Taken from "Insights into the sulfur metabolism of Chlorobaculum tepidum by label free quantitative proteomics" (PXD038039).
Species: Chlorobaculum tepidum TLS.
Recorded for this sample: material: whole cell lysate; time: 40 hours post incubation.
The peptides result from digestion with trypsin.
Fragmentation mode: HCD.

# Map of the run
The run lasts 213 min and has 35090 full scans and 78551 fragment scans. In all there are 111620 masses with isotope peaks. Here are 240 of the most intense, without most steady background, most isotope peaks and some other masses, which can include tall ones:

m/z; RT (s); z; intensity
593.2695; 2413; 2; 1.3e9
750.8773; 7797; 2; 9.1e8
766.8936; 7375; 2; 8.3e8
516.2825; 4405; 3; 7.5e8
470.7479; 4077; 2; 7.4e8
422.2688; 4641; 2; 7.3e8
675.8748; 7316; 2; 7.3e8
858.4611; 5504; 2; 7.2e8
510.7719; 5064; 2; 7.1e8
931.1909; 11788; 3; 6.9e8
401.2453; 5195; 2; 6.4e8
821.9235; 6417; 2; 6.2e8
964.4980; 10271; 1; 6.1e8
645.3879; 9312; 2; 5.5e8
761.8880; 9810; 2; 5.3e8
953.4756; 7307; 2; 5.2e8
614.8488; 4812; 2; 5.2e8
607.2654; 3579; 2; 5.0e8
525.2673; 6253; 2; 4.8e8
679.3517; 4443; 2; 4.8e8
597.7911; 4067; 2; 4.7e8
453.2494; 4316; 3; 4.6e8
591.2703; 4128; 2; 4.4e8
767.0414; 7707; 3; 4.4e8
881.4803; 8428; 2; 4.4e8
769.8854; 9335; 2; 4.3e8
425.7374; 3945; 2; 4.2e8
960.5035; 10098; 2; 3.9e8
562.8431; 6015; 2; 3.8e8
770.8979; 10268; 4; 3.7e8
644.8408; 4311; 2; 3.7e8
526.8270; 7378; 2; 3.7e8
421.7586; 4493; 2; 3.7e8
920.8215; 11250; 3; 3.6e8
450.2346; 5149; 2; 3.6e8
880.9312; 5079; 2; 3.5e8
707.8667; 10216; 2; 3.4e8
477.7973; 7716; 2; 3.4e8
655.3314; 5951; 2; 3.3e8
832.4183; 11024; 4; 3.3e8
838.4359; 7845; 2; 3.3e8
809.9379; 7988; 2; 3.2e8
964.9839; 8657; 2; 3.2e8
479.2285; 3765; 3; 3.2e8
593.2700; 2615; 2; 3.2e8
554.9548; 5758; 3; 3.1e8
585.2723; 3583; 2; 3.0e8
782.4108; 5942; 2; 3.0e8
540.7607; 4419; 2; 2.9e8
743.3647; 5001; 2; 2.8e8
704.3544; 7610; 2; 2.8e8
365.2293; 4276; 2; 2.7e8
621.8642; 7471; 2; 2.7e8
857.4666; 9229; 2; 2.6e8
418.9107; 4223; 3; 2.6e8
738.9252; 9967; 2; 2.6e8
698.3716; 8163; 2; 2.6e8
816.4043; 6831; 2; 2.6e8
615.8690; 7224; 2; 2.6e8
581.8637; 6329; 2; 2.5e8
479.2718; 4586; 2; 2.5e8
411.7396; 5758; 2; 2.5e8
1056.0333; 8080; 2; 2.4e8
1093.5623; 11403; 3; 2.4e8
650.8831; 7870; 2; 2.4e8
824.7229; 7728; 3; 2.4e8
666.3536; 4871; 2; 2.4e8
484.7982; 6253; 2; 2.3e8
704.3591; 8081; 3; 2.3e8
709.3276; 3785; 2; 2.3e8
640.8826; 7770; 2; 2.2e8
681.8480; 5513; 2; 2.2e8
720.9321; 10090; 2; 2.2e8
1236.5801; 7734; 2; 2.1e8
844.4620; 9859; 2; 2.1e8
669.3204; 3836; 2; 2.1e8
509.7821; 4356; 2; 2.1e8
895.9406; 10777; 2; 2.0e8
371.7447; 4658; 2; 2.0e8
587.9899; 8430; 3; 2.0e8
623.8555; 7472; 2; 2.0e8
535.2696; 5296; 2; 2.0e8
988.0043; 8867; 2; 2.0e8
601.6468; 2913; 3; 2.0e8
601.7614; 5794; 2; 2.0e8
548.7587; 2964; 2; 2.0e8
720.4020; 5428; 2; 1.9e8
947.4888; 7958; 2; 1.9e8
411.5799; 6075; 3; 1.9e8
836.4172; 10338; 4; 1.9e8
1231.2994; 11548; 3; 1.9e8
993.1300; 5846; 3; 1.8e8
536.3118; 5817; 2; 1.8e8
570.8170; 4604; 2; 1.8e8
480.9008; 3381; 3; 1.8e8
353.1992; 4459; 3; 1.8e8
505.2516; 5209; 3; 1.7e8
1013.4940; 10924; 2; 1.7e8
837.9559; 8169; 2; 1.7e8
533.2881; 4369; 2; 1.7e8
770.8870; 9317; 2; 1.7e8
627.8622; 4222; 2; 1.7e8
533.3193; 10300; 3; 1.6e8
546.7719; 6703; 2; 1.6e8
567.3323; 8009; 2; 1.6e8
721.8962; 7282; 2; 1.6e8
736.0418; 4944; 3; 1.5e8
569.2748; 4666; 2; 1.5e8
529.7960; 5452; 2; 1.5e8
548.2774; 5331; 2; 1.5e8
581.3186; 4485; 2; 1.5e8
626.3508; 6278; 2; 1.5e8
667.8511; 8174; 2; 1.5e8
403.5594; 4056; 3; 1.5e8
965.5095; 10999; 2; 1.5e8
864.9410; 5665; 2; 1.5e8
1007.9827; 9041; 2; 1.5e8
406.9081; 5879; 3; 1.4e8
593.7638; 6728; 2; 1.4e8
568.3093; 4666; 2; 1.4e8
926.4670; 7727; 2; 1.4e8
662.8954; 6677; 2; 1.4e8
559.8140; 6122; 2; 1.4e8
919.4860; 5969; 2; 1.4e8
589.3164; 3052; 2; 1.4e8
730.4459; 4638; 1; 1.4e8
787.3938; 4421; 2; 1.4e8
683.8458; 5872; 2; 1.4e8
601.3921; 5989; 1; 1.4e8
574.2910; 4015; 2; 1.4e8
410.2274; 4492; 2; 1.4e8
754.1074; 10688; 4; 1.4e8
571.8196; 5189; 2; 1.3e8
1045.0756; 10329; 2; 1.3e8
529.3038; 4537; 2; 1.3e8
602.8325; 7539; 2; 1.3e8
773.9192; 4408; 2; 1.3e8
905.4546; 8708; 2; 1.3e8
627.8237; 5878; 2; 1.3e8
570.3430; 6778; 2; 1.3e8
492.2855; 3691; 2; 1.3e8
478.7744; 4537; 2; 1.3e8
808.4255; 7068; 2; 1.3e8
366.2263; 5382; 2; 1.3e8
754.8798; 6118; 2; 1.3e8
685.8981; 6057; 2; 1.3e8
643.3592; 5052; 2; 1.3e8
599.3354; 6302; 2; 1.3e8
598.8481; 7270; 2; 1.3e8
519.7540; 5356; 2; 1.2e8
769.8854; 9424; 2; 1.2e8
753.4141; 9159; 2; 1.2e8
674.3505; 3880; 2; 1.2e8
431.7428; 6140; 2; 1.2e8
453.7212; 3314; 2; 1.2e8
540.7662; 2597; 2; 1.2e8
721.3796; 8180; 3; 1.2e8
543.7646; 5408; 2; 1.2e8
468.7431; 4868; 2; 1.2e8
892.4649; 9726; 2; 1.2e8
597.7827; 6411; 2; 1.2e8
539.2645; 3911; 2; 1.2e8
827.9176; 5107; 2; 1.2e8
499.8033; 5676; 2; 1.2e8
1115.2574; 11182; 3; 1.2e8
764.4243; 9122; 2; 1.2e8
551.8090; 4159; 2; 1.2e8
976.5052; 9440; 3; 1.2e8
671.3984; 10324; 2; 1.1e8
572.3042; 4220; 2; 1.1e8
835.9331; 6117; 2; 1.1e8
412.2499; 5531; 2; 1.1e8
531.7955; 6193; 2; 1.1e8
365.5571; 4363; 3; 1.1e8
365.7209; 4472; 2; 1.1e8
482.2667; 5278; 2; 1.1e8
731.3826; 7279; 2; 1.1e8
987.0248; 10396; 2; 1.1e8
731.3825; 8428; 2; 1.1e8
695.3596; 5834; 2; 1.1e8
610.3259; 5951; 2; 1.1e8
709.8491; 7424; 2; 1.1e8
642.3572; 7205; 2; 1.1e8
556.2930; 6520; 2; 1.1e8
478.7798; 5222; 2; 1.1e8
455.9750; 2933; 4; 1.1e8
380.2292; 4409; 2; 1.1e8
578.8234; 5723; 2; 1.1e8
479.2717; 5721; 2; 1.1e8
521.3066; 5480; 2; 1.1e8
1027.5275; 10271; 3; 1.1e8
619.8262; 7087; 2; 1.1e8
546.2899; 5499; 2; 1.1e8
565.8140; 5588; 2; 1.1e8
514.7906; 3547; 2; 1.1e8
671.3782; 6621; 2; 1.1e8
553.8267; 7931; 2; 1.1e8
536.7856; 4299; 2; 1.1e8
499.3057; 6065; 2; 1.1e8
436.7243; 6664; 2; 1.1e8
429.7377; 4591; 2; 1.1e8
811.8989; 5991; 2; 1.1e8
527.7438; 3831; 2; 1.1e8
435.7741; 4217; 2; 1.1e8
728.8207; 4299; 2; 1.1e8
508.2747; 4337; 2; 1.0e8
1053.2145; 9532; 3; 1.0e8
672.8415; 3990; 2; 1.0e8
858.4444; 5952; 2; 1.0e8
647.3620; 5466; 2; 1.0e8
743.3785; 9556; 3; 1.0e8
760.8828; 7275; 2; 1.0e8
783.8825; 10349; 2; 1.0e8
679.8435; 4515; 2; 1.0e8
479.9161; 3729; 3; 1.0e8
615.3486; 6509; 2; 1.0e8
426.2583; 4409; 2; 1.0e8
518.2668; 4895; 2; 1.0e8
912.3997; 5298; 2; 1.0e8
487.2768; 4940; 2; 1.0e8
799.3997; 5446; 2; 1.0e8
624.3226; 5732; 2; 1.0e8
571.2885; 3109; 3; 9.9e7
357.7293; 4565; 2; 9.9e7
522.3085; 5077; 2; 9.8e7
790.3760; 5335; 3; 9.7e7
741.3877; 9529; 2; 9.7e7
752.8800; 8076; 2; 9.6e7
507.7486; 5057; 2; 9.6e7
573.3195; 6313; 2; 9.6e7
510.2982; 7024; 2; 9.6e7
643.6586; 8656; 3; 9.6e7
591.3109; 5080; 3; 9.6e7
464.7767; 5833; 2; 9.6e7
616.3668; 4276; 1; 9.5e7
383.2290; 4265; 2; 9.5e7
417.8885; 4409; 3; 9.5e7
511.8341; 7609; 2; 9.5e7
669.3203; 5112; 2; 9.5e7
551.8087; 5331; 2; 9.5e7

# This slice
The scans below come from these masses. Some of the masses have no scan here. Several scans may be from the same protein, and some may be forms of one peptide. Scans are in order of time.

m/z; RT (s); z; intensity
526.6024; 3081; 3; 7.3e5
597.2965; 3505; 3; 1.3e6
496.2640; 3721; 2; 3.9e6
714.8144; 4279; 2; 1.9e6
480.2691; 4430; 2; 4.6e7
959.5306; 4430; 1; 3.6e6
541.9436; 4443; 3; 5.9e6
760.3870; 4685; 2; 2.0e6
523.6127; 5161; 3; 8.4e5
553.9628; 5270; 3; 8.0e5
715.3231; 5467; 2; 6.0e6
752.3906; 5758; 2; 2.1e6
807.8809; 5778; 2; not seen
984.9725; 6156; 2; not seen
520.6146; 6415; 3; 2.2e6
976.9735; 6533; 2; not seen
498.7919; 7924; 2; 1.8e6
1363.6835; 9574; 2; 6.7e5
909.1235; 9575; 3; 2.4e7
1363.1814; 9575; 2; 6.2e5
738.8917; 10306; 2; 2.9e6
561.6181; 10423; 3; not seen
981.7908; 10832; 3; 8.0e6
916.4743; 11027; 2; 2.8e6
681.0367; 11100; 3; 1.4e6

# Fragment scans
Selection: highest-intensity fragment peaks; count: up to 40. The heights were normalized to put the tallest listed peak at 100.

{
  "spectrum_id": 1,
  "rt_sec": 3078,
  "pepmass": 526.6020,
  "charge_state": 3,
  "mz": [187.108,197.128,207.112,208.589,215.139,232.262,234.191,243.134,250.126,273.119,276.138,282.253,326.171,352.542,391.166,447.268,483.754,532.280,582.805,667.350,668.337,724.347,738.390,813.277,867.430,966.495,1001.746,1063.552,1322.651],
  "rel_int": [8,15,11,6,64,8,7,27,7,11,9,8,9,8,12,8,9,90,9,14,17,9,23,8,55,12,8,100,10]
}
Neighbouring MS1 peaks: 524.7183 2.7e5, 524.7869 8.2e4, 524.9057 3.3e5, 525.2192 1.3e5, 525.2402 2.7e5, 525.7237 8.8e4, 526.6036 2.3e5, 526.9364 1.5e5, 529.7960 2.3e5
Proposed peptide: LENGTPVEASKNYR (very strong)
Marked peaks: 197.13 int. PV | 215.14 a2+ | 243.13 b2+ | 273.12 int. NGT | 326.17 int. PVE | 483.75 y8++ | 532.28 y9++ | 582.81 y10++ | 667.35 y5+ | 668.34 y12++ | 724.35 y13-NH3++ | 738.39 y6+ | 867.43 y7+ | 966.50 y8+ | 1063.55 y9+

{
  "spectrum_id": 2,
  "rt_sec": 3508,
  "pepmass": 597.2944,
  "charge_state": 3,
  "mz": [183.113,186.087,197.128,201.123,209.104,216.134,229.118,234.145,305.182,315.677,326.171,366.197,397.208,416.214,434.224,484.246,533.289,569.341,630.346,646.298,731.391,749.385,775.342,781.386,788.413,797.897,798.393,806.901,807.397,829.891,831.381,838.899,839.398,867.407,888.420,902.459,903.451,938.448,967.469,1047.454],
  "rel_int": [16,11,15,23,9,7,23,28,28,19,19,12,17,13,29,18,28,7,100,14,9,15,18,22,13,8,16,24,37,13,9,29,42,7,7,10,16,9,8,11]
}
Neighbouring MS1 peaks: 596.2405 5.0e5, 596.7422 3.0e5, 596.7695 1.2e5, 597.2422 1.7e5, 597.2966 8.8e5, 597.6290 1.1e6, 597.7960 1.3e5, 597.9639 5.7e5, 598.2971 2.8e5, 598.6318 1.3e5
Proposed peptide: IDNM(+15.99)RLENGTPVEASK (very strong)
Marked peaks: 197.13 int. PV | 201.12 a2+ | 209.10 y4-NH3++ | 216.13 y2-H2O+ | 229.12 b2+ | 234.15 y2+ | 305.18 y3+ | 315.68 y6++ | 326.17 int. PVE | 366.20 y7++ | 397.21 int. PVEA | 416.21 y4-H2O+ | 434.22 y4+ | 533.29 y5+ | 630.35 y6+ | 646.30 b5+ | 731.39 y7+ | 749.39 y14-CH4SO++ | 781.39 y14++ | 788.41 y8+ | 806.90 y15-CH4SO++ | 807.40 y15-CH4SO++ isotope | 829.89 y15-H2O++ | 838.90 y15++ | 839.40 y15++ isotope | 888.42 b7+ | 902.46 y9+

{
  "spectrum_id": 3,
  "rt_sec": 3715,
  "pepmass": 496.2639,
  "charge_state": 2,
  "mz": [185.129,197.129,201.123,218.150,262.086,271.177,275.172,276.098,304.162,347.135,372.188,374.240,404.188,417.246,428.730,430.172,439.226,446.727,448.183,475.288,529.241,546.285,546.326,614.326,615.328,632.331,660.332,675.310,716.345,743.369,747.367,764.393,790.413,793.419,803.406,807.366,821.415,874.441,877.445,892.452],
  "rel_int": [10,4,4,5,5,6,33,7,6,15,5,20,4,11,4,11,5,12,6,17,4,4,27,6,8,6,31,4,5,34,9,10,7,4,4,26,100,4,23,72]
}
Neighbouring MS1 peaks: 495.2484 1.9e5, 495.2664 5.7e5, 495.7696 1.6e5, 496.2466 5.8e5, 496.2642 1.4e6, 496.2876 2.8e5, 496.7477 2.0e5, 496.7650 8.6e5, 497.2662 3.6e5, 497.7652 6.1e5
Proposed peptide: VAGW(+31.99)ATVGAK (strong)
Marked peaks: 201.12 y2-NH3+ | 218.15 y2+ | 275.17 y3+ | 276.10 int. GW(+31.99) | 347.14 int. AGW(+31.99) | 374.24 y4+ | 446.73 y9++ | 448.18 int. GW(+31.99)AT | 475.29 y5+ | 546.33 y6+ | 747.37 y7-NH3+ | 764.39 y7+ | 803.41 y8-H2O+ | 821.42 y8+ | 874.44 y9-H2O+ | 892.45 y9+

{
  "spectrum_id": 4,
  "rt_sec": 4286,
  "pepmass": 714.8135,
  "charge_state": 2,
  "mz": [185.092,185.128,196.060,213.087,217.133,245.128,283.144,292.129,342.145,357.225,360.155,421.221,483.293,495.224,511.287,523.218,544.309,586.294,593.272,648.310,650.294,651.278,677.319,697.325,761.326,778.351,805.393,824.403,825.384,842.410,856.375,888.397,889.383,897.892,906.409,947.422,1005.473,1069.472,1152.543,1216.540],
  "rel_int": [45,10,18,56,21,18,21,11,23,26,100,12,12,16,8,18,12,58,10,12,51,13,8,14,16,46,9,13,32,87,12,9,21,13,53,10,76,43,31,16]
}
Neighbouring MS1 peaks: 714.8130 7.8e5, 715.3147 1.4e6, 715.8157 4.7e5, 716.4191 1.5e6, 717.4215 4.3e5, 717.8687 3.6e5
Proposed peptide: DPFYQQGGDM(+15.99)VR (very strong)
Marked peaks: 185.09 a2+ | 213.09 b2+ | 217.13 int. PF-CO | 245.13 int. PF | 292.13 int. YQ | 342.15 b3-H2O+ | 357.23 y3-CH4SO+ | 360.16 b3+ | 421.22 y3+ | 495.22 a4+ | 523.22 b4+ | 586.29 y6-CH4SO+ | 593.27 y5+ | 650.29 y6+ | 651.28 b5+ | 761.33 b6-H2O+ | 778.35 y7+ | 842.41 y8-CH4SO+ | 888.40 y8-H2O+ | 889.38 y8-NH3+ | 906.41 y8+ | 1005.47 y9-CH4SO+ | 1069.47 y9+ | 1152.54 y10-CH4SO+ | 1216.54 y10+

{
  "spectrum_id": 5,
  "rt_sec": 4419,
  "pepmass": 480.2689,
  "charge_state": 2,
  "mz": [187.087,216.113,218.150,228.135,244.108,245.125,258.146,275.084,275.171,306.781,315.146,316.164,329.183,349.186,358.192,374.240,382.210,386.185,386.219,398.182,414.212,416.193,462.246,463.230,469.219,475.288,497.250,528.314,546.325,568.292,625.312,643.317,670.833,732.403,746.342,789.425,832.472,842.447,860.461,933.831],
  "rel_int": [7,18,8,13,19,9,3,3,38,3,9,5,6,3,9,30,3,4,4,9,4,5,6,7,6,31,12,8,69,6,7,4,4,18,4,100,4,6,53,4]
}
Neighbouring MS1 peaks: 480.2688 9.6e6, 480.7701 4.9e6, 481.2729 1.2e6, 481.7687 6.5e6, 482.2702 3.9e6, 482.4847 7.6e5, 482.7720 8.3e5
Compared with scan 3, the neutral mass is about 31.99 Da lighter. Shared peaks include scan 3's y2+, y3+, y4+, y5+ and y6+. Moved by the same mass: that scan's y7+ to 732.40, y8+ to 789.43, y9+ to 860.46.
Proposed peptide: VAGWATVGAK (very strong)
Marked peaks: 216.11 int. GW-CO | 218.15 y2+ | 228.14 b3+ | 244.11 int. GW | 258.15 y3-NH3+ | 275.17 y3+ | 315.15 int. AGW | 329.18 int. ATVG | 358.19 y7-NH3++ | 374.24 y4+ | 386.19 int. AGWA | 386.22 a4+ | 414.21 b4+ | 416.19 int. GWAT | 475.29 y5+ | 528.31 y6-H2O+ | 546.33 y6+ | 568.29 b6-H2O+ | 732.40 y7+ | 789.43 y8+ | 842.45 y9-H2O+ | 860.46 y9+

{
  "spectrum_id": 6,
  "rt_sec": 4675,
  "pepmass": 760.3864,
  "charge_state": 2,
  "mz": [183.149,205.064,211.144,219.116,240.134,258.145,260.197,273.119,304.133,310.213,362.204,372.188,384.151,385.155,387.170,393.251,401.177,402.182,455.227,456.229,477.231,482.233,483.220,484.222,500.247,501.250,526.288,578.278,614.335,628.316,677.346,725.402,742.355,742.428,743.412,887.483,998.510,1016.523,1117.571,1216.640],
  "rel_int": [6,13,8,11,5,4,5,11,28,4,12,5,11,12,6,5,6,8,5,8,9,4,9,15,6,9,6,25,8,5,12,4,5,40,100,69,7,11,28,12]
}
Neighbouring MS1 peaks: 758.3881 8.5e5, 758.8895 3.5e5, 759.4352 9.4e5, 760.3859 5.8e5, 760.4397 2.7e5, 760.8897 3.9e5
Proposed peptide: VGM(+15.99)VTEPLVTDSQK (very strong)
Marked peaks: 183.15 int. PL-CO | 205.06 int. GM(+15.99) | 211.14 int. PL | 240.13 b3-CH4SO+ | 258.15 y2-NH3+ | 304.13 b3+ | 310.21 int. PLV | 362.20 y3+ | 477.23 y4+ | 526.29 int. PLVTD | 578.28 y5+ | 677.35 y6+ | 887.48 y8+ | 998.51 y9-H2O+ | 1016.52 y9+ | 1117.57 y10+ | 1216.64 y11+

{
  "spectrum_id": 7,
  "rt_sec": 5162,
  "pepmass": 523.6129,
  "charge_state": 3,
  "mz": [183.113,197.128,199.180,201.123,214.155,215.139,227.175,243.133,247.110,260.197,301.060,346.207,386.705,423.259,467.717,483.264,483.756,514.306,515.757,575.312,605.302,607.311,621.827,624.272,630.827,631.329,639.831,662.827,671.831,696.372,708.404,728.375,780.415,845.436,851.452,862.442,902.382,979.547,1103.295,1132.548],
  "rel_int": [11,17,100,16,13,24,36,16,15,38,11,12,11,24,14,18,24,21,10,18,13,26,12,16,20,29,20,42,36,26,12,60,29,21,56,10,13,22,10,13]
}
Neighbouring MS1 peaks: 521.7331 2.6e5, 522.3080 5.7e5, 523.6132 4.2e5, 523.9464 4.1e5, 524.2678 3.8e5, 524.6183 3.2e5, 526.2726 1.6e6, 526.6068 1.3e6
Proposed peptide: ILESM(+15.99)KAEEVYLK (very strong)
Marked peaks: 199.18 a2+ | 215.14 int. LE-CO | 227.18 b2+ | 243.13 int. LE | 260.20 y2+ | 423.26 y3+ | 575.31 y10-CH4SO++ | 607.31 y10++ | 639.83 y11-CH4SO++ | 662.83 y11-H2O++ | 671.83 y11++ | 696.37 y12-CH4SO++ | 728.38 y12++ | 780.42 y6+ | 851.45 y7+ | 979.55 y8+

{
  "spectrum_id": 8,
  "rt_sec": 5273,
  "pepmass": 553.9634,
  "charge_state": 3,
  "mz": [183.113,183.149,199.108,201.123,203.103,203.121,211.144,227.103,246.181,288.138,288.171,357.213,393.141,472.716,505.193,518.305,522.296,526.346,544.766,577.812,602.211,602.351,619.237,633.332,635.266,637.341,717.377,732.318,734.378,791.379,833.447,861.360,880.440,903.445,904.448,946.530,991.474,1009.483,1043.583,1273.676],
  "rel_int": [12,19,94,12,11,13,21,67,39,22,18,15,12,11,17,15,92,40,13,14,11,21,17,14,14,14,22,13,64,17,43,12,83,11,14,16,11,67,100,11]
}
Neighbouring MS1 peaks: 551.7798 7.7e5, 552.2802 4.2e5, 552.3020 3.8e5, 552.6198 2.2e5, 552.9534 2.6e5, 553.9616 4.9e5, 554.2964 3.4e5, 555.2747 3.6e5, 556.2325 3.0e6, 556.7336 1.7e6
Proposed peptide: VGMVTEPLVTDSQKR (very strong)
Marked peaks: 288.14 b3+ | 518.31 y4+ | 522.30 y9++ | 577.81 y10-H2O++ | 633.33 y5+ | 637.34 y11++ | 734.38 y6+ | 833.45 y7+ | 946.53 y8+ | 1043.58 y9+ | 1273.68 y11+

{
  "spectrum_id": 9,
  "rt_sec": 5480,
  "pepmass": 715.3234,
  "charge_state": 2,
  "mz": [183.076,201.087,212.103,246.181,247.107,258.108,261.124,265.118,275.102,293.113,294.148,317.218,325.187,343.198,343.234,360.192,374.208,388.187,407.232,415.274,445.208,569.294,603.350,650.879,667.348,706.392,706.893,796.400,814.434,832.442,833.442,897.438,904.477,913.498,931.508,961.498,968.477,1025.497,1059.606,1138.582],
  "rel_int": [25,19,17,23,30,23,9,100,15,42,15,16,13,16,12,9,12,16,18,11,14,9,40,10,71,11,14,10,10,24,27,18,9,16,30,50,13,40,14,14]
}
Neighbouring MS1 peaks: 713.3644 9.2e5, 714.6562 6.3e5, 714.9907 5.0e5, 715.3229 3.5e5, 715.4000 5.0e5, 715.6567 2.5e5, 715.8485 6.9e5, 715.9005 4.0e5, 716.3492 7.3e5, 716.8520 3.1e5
Proposed peptide: unknown
Some peaks fit a peptide that may have been co-isolated: EAGLKVDTVAEAVK [z=2] - 201.09 b2+ | 246.18 y2+ | 258.11 b3+ | 317.22 y3+ | 814.43 b8+ | 832.44 y8+ | 913.50 b9+ | 931.51 y9+ | 1059.61 y10+

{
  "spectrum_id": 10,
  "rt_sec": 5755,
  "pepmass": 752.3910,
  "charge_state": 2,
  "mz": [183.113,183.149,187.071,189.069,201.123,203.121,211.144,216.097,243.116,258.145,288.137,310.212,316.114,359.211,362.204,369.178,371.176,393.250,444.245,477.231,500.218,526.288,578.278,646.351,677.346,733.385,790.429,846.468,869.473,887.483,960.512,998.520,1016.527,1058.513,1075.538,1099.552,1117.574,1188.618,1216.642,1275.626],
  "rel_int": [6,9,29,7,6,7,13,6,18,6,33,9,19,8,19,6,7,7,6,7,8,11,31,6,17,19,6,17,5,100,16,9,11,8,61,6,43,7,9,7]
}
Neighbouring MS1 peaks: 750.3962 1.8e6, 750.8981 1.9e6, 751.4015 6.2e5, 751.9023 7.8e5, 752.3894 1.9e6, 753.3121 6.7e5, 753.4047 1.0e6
Compared with scan 6, this peptide measures about 15.99 Da lighter. Shared peaks include that scan's y3+, y4+, y5+, y6+, y8+, y9+, y10+ and y11+. Moved by the same mass: that scan's b3+ to 288.14.
Proposed peptide: VGMVTEPLVTDSQK (very strong)
Marked peaks: 183.11 int. VT-H2O | 183.15 int. PL-CO | 189.07 int. GM | 201.12 int. VT | 211.14 int. PL | 216.10 int. SQ | 258.15 y2-NH3+ | 288.14 b3+ | 310.21 int. PLV | 362.20 y3+ | 444.25 y8++ | 477.23 y4+ | 526.29 int. PLVTD | 578.28 y5+ | 677.35 y6+ | 790.43 y7+ | 869.47 y8-H2O+ | 887.48 y8+ | 998.52 y9-H2O+ | 1016.53 y9+ | 1117.57 y10+ | 1216.64 y11+

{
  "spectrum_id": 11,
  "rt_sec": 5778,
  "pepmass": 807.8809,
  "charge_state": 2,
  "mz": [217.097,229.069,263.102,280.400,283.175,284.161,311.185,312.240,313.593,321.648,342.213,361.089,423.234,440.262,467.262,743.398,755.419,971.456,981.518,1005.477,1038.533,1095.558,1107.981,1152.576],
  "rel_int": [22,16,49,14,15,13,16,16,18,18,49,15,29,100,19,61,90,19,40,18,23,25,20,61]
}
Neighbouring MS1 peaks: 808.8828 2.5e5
Proposed peptide: FDEAGGGPEPFAPPAR (strong)
Marked peaks: 263.10 b2+ | 423.23 y4-NH3+ | 440.26 y4+ | 755.42 y7+ | 981.52 y9+ | 1038.53 y10+ | 1095.56 y11+ | 1152.58 y12+

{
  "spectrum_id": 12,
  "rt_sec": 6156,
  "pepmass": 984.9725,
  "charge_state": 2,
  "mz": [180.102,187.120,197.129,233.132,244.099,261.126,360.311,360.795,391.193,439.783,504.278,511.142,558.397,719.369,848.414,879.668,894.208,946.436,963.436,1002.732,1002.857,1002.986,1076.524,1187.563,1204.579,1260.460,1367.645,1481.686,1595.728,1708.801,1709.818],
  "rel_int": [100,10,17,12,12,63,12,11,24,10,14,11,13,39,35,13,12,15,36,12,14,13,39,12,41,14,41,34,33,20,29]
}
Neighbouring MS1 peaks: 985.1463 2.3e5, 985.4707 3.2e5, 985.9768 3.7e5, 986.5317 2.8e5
Proposed peptide: IM(+15.99)INNYQLDESQISER (very strong)
Marked peaks: 197.13 b2-CH4SO+ | 233.13 a2+ | 261.13 b2+ | 391.19 y3+ | 504.28 y4+ | 719.37 y6+ | 848.41 y7+ | 963.44 y8+ | 1076.52 y9+ | 1187.56 y10-NH3+ | 1204.58 y10+ | 1367.65 y11+ | 1481.69 y12+ | 1595.73 y13+ | 1708.80 y14+ | 1709.82 y14+ isotope

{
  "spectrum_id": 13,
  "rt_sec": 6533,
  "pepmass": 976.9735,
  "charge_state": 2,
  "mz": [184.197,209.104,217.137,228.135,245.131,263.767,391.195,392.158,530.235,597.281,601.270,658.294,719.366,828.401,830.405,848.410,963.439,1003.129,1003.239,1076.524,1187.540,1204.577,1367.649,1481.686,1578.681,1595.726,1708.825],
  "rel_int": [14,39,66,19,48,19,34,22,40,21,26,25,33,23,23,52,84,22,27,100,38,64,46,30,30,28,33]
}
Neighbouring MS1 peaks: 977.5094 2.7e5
Relative to scan 12, this peptide measures about 16.00 Da lighter. Recurring here: that scan's y7+, y8+, y9+, y10+, y11+, y12+, y13+ and y14+. Moved by the same mass: that scan's b2+ to 245.13.
Proposed peptide: IMINNYQLDESQISER (very strong)
Marked peaks: 217.14 a2+ | 228.14 int. IN | 245.13 b2+ | 391.20 y3+ | 392.16 int. NNY | 719.37 y6+ | 830.41 y7-H2O+ | 848.41 y7+ | 963.44 y8+ | 1076.52 y9+ | 1187.54 y10-NH3+ | 1204.58 y10+ | 1367.65 y11+ | 1481.69 y12+ | 1578.68 y13-NH3+ | 1595.73 y13+ | 1708.83 y14+

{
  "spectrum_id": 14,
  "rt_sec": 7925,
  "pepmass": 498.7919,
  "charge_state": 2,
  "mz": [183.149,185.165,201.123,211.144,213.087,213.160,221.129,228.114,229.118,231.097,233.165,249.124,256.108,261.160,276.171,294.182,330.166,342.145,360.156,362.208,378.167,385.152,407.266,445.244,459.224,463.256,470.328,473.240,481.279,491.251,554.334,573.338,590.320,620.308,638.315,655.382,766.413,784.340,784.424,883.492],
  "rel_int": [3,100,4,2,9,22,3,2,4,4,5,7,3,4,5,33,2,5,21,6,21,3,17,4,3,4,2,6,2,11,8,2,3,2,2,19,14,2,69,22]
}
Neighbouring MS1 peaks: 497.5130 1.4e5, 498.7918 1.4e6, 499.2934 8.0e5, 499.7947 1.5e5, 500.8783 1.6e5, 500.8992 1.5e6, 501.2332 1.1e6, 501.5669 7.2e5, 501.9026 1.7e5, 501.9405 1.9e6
Proposed peptide: LVETFLFK (very strong)
Marked peaks: 185.17 a2+ | 201.12 int. VE-CO | 213.09 int. ET-H2O | 213.16 b2+ | 221.13 int. TF-CO | 229.12 int. VE | 231.10 int. ET | 233.17 int. FL-CO | 249.12 int. TF | 261.16 int. FL | 276.17 y2-H2O+ | 294.18 y2+ | 330.17 int. VET | 360.16 int. ETF-H2O | 362.21 int. TFL | 378.17 int. ETF | 407.27 y3+ | 491.25 int. ETFL | 554.33 y4+ | 590.32 b5+ | 655.38 y5+ | 766.41 y6-H2O+ | 784.42 y6+ | 883.49 y7+

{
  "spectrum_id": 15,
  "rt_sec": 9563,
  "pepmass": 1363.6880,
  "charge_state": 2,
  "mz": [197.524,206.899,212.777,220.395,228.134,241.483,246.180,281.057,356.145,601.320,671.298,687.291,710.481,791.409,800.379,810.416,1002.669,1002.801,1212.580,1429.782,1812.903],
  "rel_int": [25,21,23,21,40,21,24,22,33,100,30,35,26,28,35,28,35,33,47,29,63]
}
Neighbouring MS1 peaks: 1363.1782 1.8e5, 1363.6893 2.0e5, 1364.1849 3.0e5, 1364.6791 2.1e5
Proposed peptide: NIDTDQIIPAEHLVYSLSDPEEVK selected as M+1 (strong)
Marked peaks: 228.13 b2+ | 246.18 y2+ | 356.15 int. PEE | 601.32 y5+ | 687.29 b6+ | 800.38 b7+ | 1812.90 y16+

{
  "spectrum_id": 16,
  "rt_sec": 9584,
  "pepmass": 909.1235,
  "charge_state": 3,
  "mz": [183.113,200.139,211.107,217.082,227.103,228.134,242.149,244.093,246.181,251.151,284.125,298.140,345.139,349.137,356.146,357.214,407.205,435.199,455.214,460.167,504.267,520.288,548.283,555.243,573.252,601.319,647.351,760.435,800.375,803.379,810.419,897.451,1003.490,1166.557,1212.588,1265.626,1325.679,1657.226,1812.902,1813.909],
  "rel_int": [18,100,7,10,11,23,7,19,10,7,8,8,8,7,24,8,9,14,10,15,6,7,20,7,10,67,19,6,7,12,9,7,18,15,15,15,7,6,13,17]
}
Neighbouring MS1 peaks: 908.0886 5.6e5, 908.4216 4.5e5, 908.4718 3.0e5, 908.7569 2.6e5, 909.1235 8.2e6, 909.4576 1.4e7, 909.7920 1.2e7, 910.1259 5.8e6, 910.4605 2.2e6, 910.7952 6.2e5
Proposed peptide: NIDTDQIIPAEHLVYSLSDPEEVK (strong)
Marked peaks: 200.14 a2+ | 211.11 b2-NH3+ | 217.08 int. DT | 227.10 int. PE | 228.13 b2+ | 242.15 int. QI | 244.09 int. DQ | 246.18 y2+ | 251.15 int. HL | 298.14 int. PAE | 345.14 int. TDQ | 356.15 int. PEE | 357.21 y3-H2O+ | 435.20 int. PAEH | 455.21 int. PEEV | 460.17 int. DTDQ | 504.27 y4+ | 548.28 int. PAEHL | 601.32 y5+ | 647.35 int. PAEHLV | 800.38 b7+ | 803.38 y7+ | 1003.49 y9+ | 1166.56 y10+ | 1265.63 y11+ | 1812.90 y16+ | 1813.91 y16+ isotope

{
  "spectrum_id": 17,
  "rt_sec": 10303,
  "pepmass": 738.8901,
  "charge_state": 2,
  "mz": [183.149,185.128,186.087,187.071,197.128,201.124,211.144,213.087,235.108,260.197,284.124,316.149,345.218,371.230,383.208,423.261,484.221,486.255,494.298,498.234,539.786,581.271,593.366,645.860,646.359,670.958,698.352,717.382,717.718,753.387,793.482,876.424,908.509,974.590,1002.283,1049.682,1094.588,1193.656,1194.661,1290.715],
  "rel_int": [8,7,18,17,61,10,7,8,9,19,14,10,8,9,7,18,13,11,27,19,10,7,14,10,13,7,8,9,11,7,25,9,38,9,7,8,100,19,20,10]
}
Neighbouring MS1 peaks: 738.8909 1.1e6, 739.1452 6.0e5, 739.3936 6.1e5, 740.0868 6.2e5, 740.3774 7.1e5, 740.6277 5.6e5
Proposed peptide: GEPVWDTVVAYLK (very strong)
Marked peaks: 187.07 b2+ | 197.13 int. PV | 201.12 int. TV | 235.11 int. AY | 260.20 y2+ | 284.12 b3+ | 316.15 int. DTV | 371.23 int. TVVA | 383.21 int. PVW | 423.26 y3+ | 494.30 y4+ | 498.23 int. PVWD | 593.37 y5+ | 645.86 y11++ | 646.36 y11++ isotope | 698.35 int. PVWDTV | 793.48 y7+ | 908.51 y8+ | 1094.59 y9+ | 1193.66 y10+ | 1194.66 y10+ isotope | 1290.72 y11+

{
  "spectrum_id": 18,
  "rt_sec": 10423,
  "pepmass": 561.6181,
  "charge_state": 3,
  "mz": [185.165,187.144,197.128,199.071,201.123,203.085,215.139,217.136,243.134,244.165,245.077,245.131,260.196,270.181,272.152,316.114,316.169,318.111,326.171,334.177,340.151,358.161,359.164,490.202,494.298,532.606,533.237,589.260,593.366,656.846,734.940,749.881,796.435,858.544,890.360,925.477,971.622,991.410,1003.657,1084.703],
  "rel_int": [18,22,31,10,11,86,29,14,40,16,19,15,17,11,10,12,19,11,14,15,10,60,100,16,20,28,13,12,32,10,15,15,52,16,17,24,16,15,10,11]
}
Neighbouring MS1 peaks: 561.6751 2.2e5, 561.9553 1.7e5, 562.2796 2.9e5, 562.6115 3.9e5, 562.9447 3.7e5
Proposed peptide: SPGEPVWDTVVAYLK, carrying a sodium ion in place of a proton (+21.982 Da) at an undetermined site (weak)
Marked peaks: 260.20 y2+ | 494.30 y4+ | 532.61 y14+++ | 593.37 y5+ | 656.85 y11++ | 749.88 y13++ | 890.36 b8+ | 991.41 b9+

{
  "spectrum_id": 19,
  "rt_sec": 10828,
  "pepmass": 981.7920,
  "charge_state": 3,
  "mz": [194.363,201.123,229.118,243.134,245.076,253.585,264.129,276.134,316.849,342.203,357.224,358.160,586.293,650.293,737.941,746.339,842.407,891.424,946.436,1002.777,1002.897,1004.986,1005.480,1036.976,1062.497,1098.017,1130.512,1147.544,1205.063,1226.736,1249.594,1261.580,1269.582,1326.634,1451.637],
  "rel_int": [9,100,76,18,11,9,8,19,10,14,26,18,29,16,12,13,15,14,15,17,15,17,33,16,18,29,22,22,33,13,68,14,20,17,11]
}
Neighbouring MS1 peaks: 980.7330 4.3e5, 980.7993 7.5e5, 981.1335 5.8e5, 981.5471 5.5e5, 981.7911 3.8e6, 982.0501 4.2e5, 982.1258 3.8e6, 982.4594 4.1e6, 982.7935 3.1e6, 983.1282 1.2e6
Proposed peptide: DILEDVADNLFNRDPFYQQGGDM(+15.99)VR (weak)
Marked peaks: 201.12 a2+ | 229.12 b2+ | 342.20 b3+ | 357.22 y3-CH4SO+ | 358.16 int. LED | 586.29 y6-CH4SO+ | 650.29 y6+ | 842.41 y8-CH4SO+ | 1004.99 y17-CH4SO++ | 1005.48 y9-CH4SO+ | 1036.98 y17++ | 1147.54 b19++ | 1249.59 y11-CH4SO+

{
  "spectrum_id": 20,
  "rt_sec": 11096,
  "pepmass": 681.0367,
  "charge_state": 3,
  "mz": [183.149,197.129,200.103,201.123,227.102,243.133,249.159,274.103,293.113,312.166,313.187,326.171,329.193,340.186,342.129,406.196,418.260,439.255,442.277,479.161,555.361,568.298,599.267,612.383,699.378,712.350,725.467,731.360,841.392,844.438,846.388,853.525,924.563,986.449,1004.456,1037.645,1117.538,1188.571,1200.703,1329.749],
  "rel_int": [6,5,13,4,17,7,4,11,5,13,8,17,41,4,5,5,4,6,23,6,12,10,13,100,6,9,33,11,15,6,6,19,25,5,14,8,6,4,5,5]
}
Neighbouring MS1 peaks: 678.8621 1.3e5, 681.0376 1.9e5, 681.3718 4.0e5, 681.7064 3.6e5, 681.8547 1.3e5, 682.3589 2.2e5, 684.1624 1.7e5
Proposed peptide: SADPEVLEYIAQLGLLPGR (very strong)
Marked peaks: 200.10 int. AQ | 227.10 int. PE | 243.13 int. LE | 274.10 b3+ | 293.11 int. EY | 312.17 y3-NH3+ | 313.19 int. IAQ | 326.17 int. PEV | 329.19 y3+ | 342.13 int. DPE | 406.20 int. LEY | 439.26 int. PEVL | 442.28 y4+ | 555.36 y5+ | 568.30 int. PEVLE | 599.27 b6+ | 612.38 y6+ | 712.35 b7+ | 725.47 y7+ | 731.36 int. PEVLEY | 841.39 b8+ | 853.53 y8+ | 924.56 y9+ | 986.45 b9-H2O+ | 1004.46 b9+ | 1037.65 y10+ | 1117.54 b10+ | 1188.57 b11+ | 1200.70 y11+ | 1329.75 y12+

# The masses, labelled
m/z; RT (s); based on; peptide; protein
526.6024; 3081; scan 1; LENGTPVEASKNYR; soxB
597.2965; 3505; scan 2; IDNM(+15.99)RLENGTPVEASK; soxB
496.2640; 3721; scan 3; VAGW(+31.99)ATVGAK; soxB
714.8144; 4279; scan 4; DPFYQQGGDM(+15.99)VR; soxB
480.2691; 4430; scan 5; VAGWATVGAK; soxB
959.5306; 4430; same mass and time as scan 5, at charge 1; VAGWATVGAK; soxB
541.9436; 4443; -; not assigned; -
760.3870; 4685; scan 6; VGM(+15.99)VTEPLVTDSQK; ExbD/TolR family protein (Q8KEQ2)
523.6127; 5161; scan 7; ILESM(+15.99)KAEEVYLK; ExbD/TolR family protein (Q8KEQ2)
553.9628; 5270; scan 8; VGMVTEPLVTDSQKR; ExbD/TolR family protein (Q8KEQ2)
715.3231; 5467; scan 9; not assigned; -
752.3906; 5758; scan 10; VGMVTEPLVTDSQK; ExbD/TolR family protein (Q8KEQ2)
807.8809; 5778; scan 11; FDEAGGGPEPFAPPAR; Transcriptional regulator MntR (Q8KBP8)
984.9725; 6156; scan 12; IM(+15.99)INNYQLDESQISER; ExbD/TolR family protein (Q8KEQ2)
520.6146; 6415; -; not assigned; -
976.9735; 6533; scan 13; IMINNYQLDESQISER; ExbD/TolR family protein (Q8KEQ2)
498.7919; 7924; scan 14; LVETFLFK; Transcriptional regulator MntR (Q8KBP8)
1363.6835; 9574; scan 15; NIDTDQIIPAEHLVYSLSDPEEVK selected as M+1; 3-isopropylmalate dehydratase (Q8KER9)
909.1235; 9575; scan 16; NIDTDQIIPAEHLVYSLSDPEEVK; 3-isopropylmalate dehydratase (Q8KER9)
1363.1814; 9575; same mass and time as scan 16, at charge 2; NIDTDQIIPAEHLVYSLSDPEEVK; 3-isopropylmalate dehydratase (Q8KER9)
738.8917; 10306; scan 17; GEPVWDTVVAYLK; soxB
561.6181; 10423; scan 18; SPGEPVWDTVVAYLK, carrying a sodium ion in place of a proton (+21.982 Da) at an undetermined site (only a guess); soxB, if the peptide is right
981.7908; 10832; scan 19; DILEDVADNLFNRDPFYQQGGDM(+15.99)VR (uncertain); soxB, if the peptide is right
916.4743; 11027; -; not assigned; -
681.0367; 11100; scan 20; SADPEVLEYIAQLGLLPGR; Transcriptional regulator MntR (Q8KBP8)

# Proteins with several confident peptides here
- Scans 1, 2, 3, 4, 5 and 17: 5 peptides of Sulfur oxidation protein SoxB (soxB, Q8KDM5). These scans cover residues 517-528, 546-574 and 577-589 of its 616 residues. Scans 18 and 19 may belong here too.
- Scans 6, 7, 8, 10, 12 and 13: 4 peptides of ExbD/TolR family protein (CT0634, Q8KEQ2). These scans cover residues 69-84, 88-100 and 125-139 of its 139 residues.
- Scans 11, 14 and 20: 3 peptides of Transcriptional regulator MntR (CT1737, Q8KBP8). These scans cover residues 108-115, 190-208 and 251-266 of its 271 residues.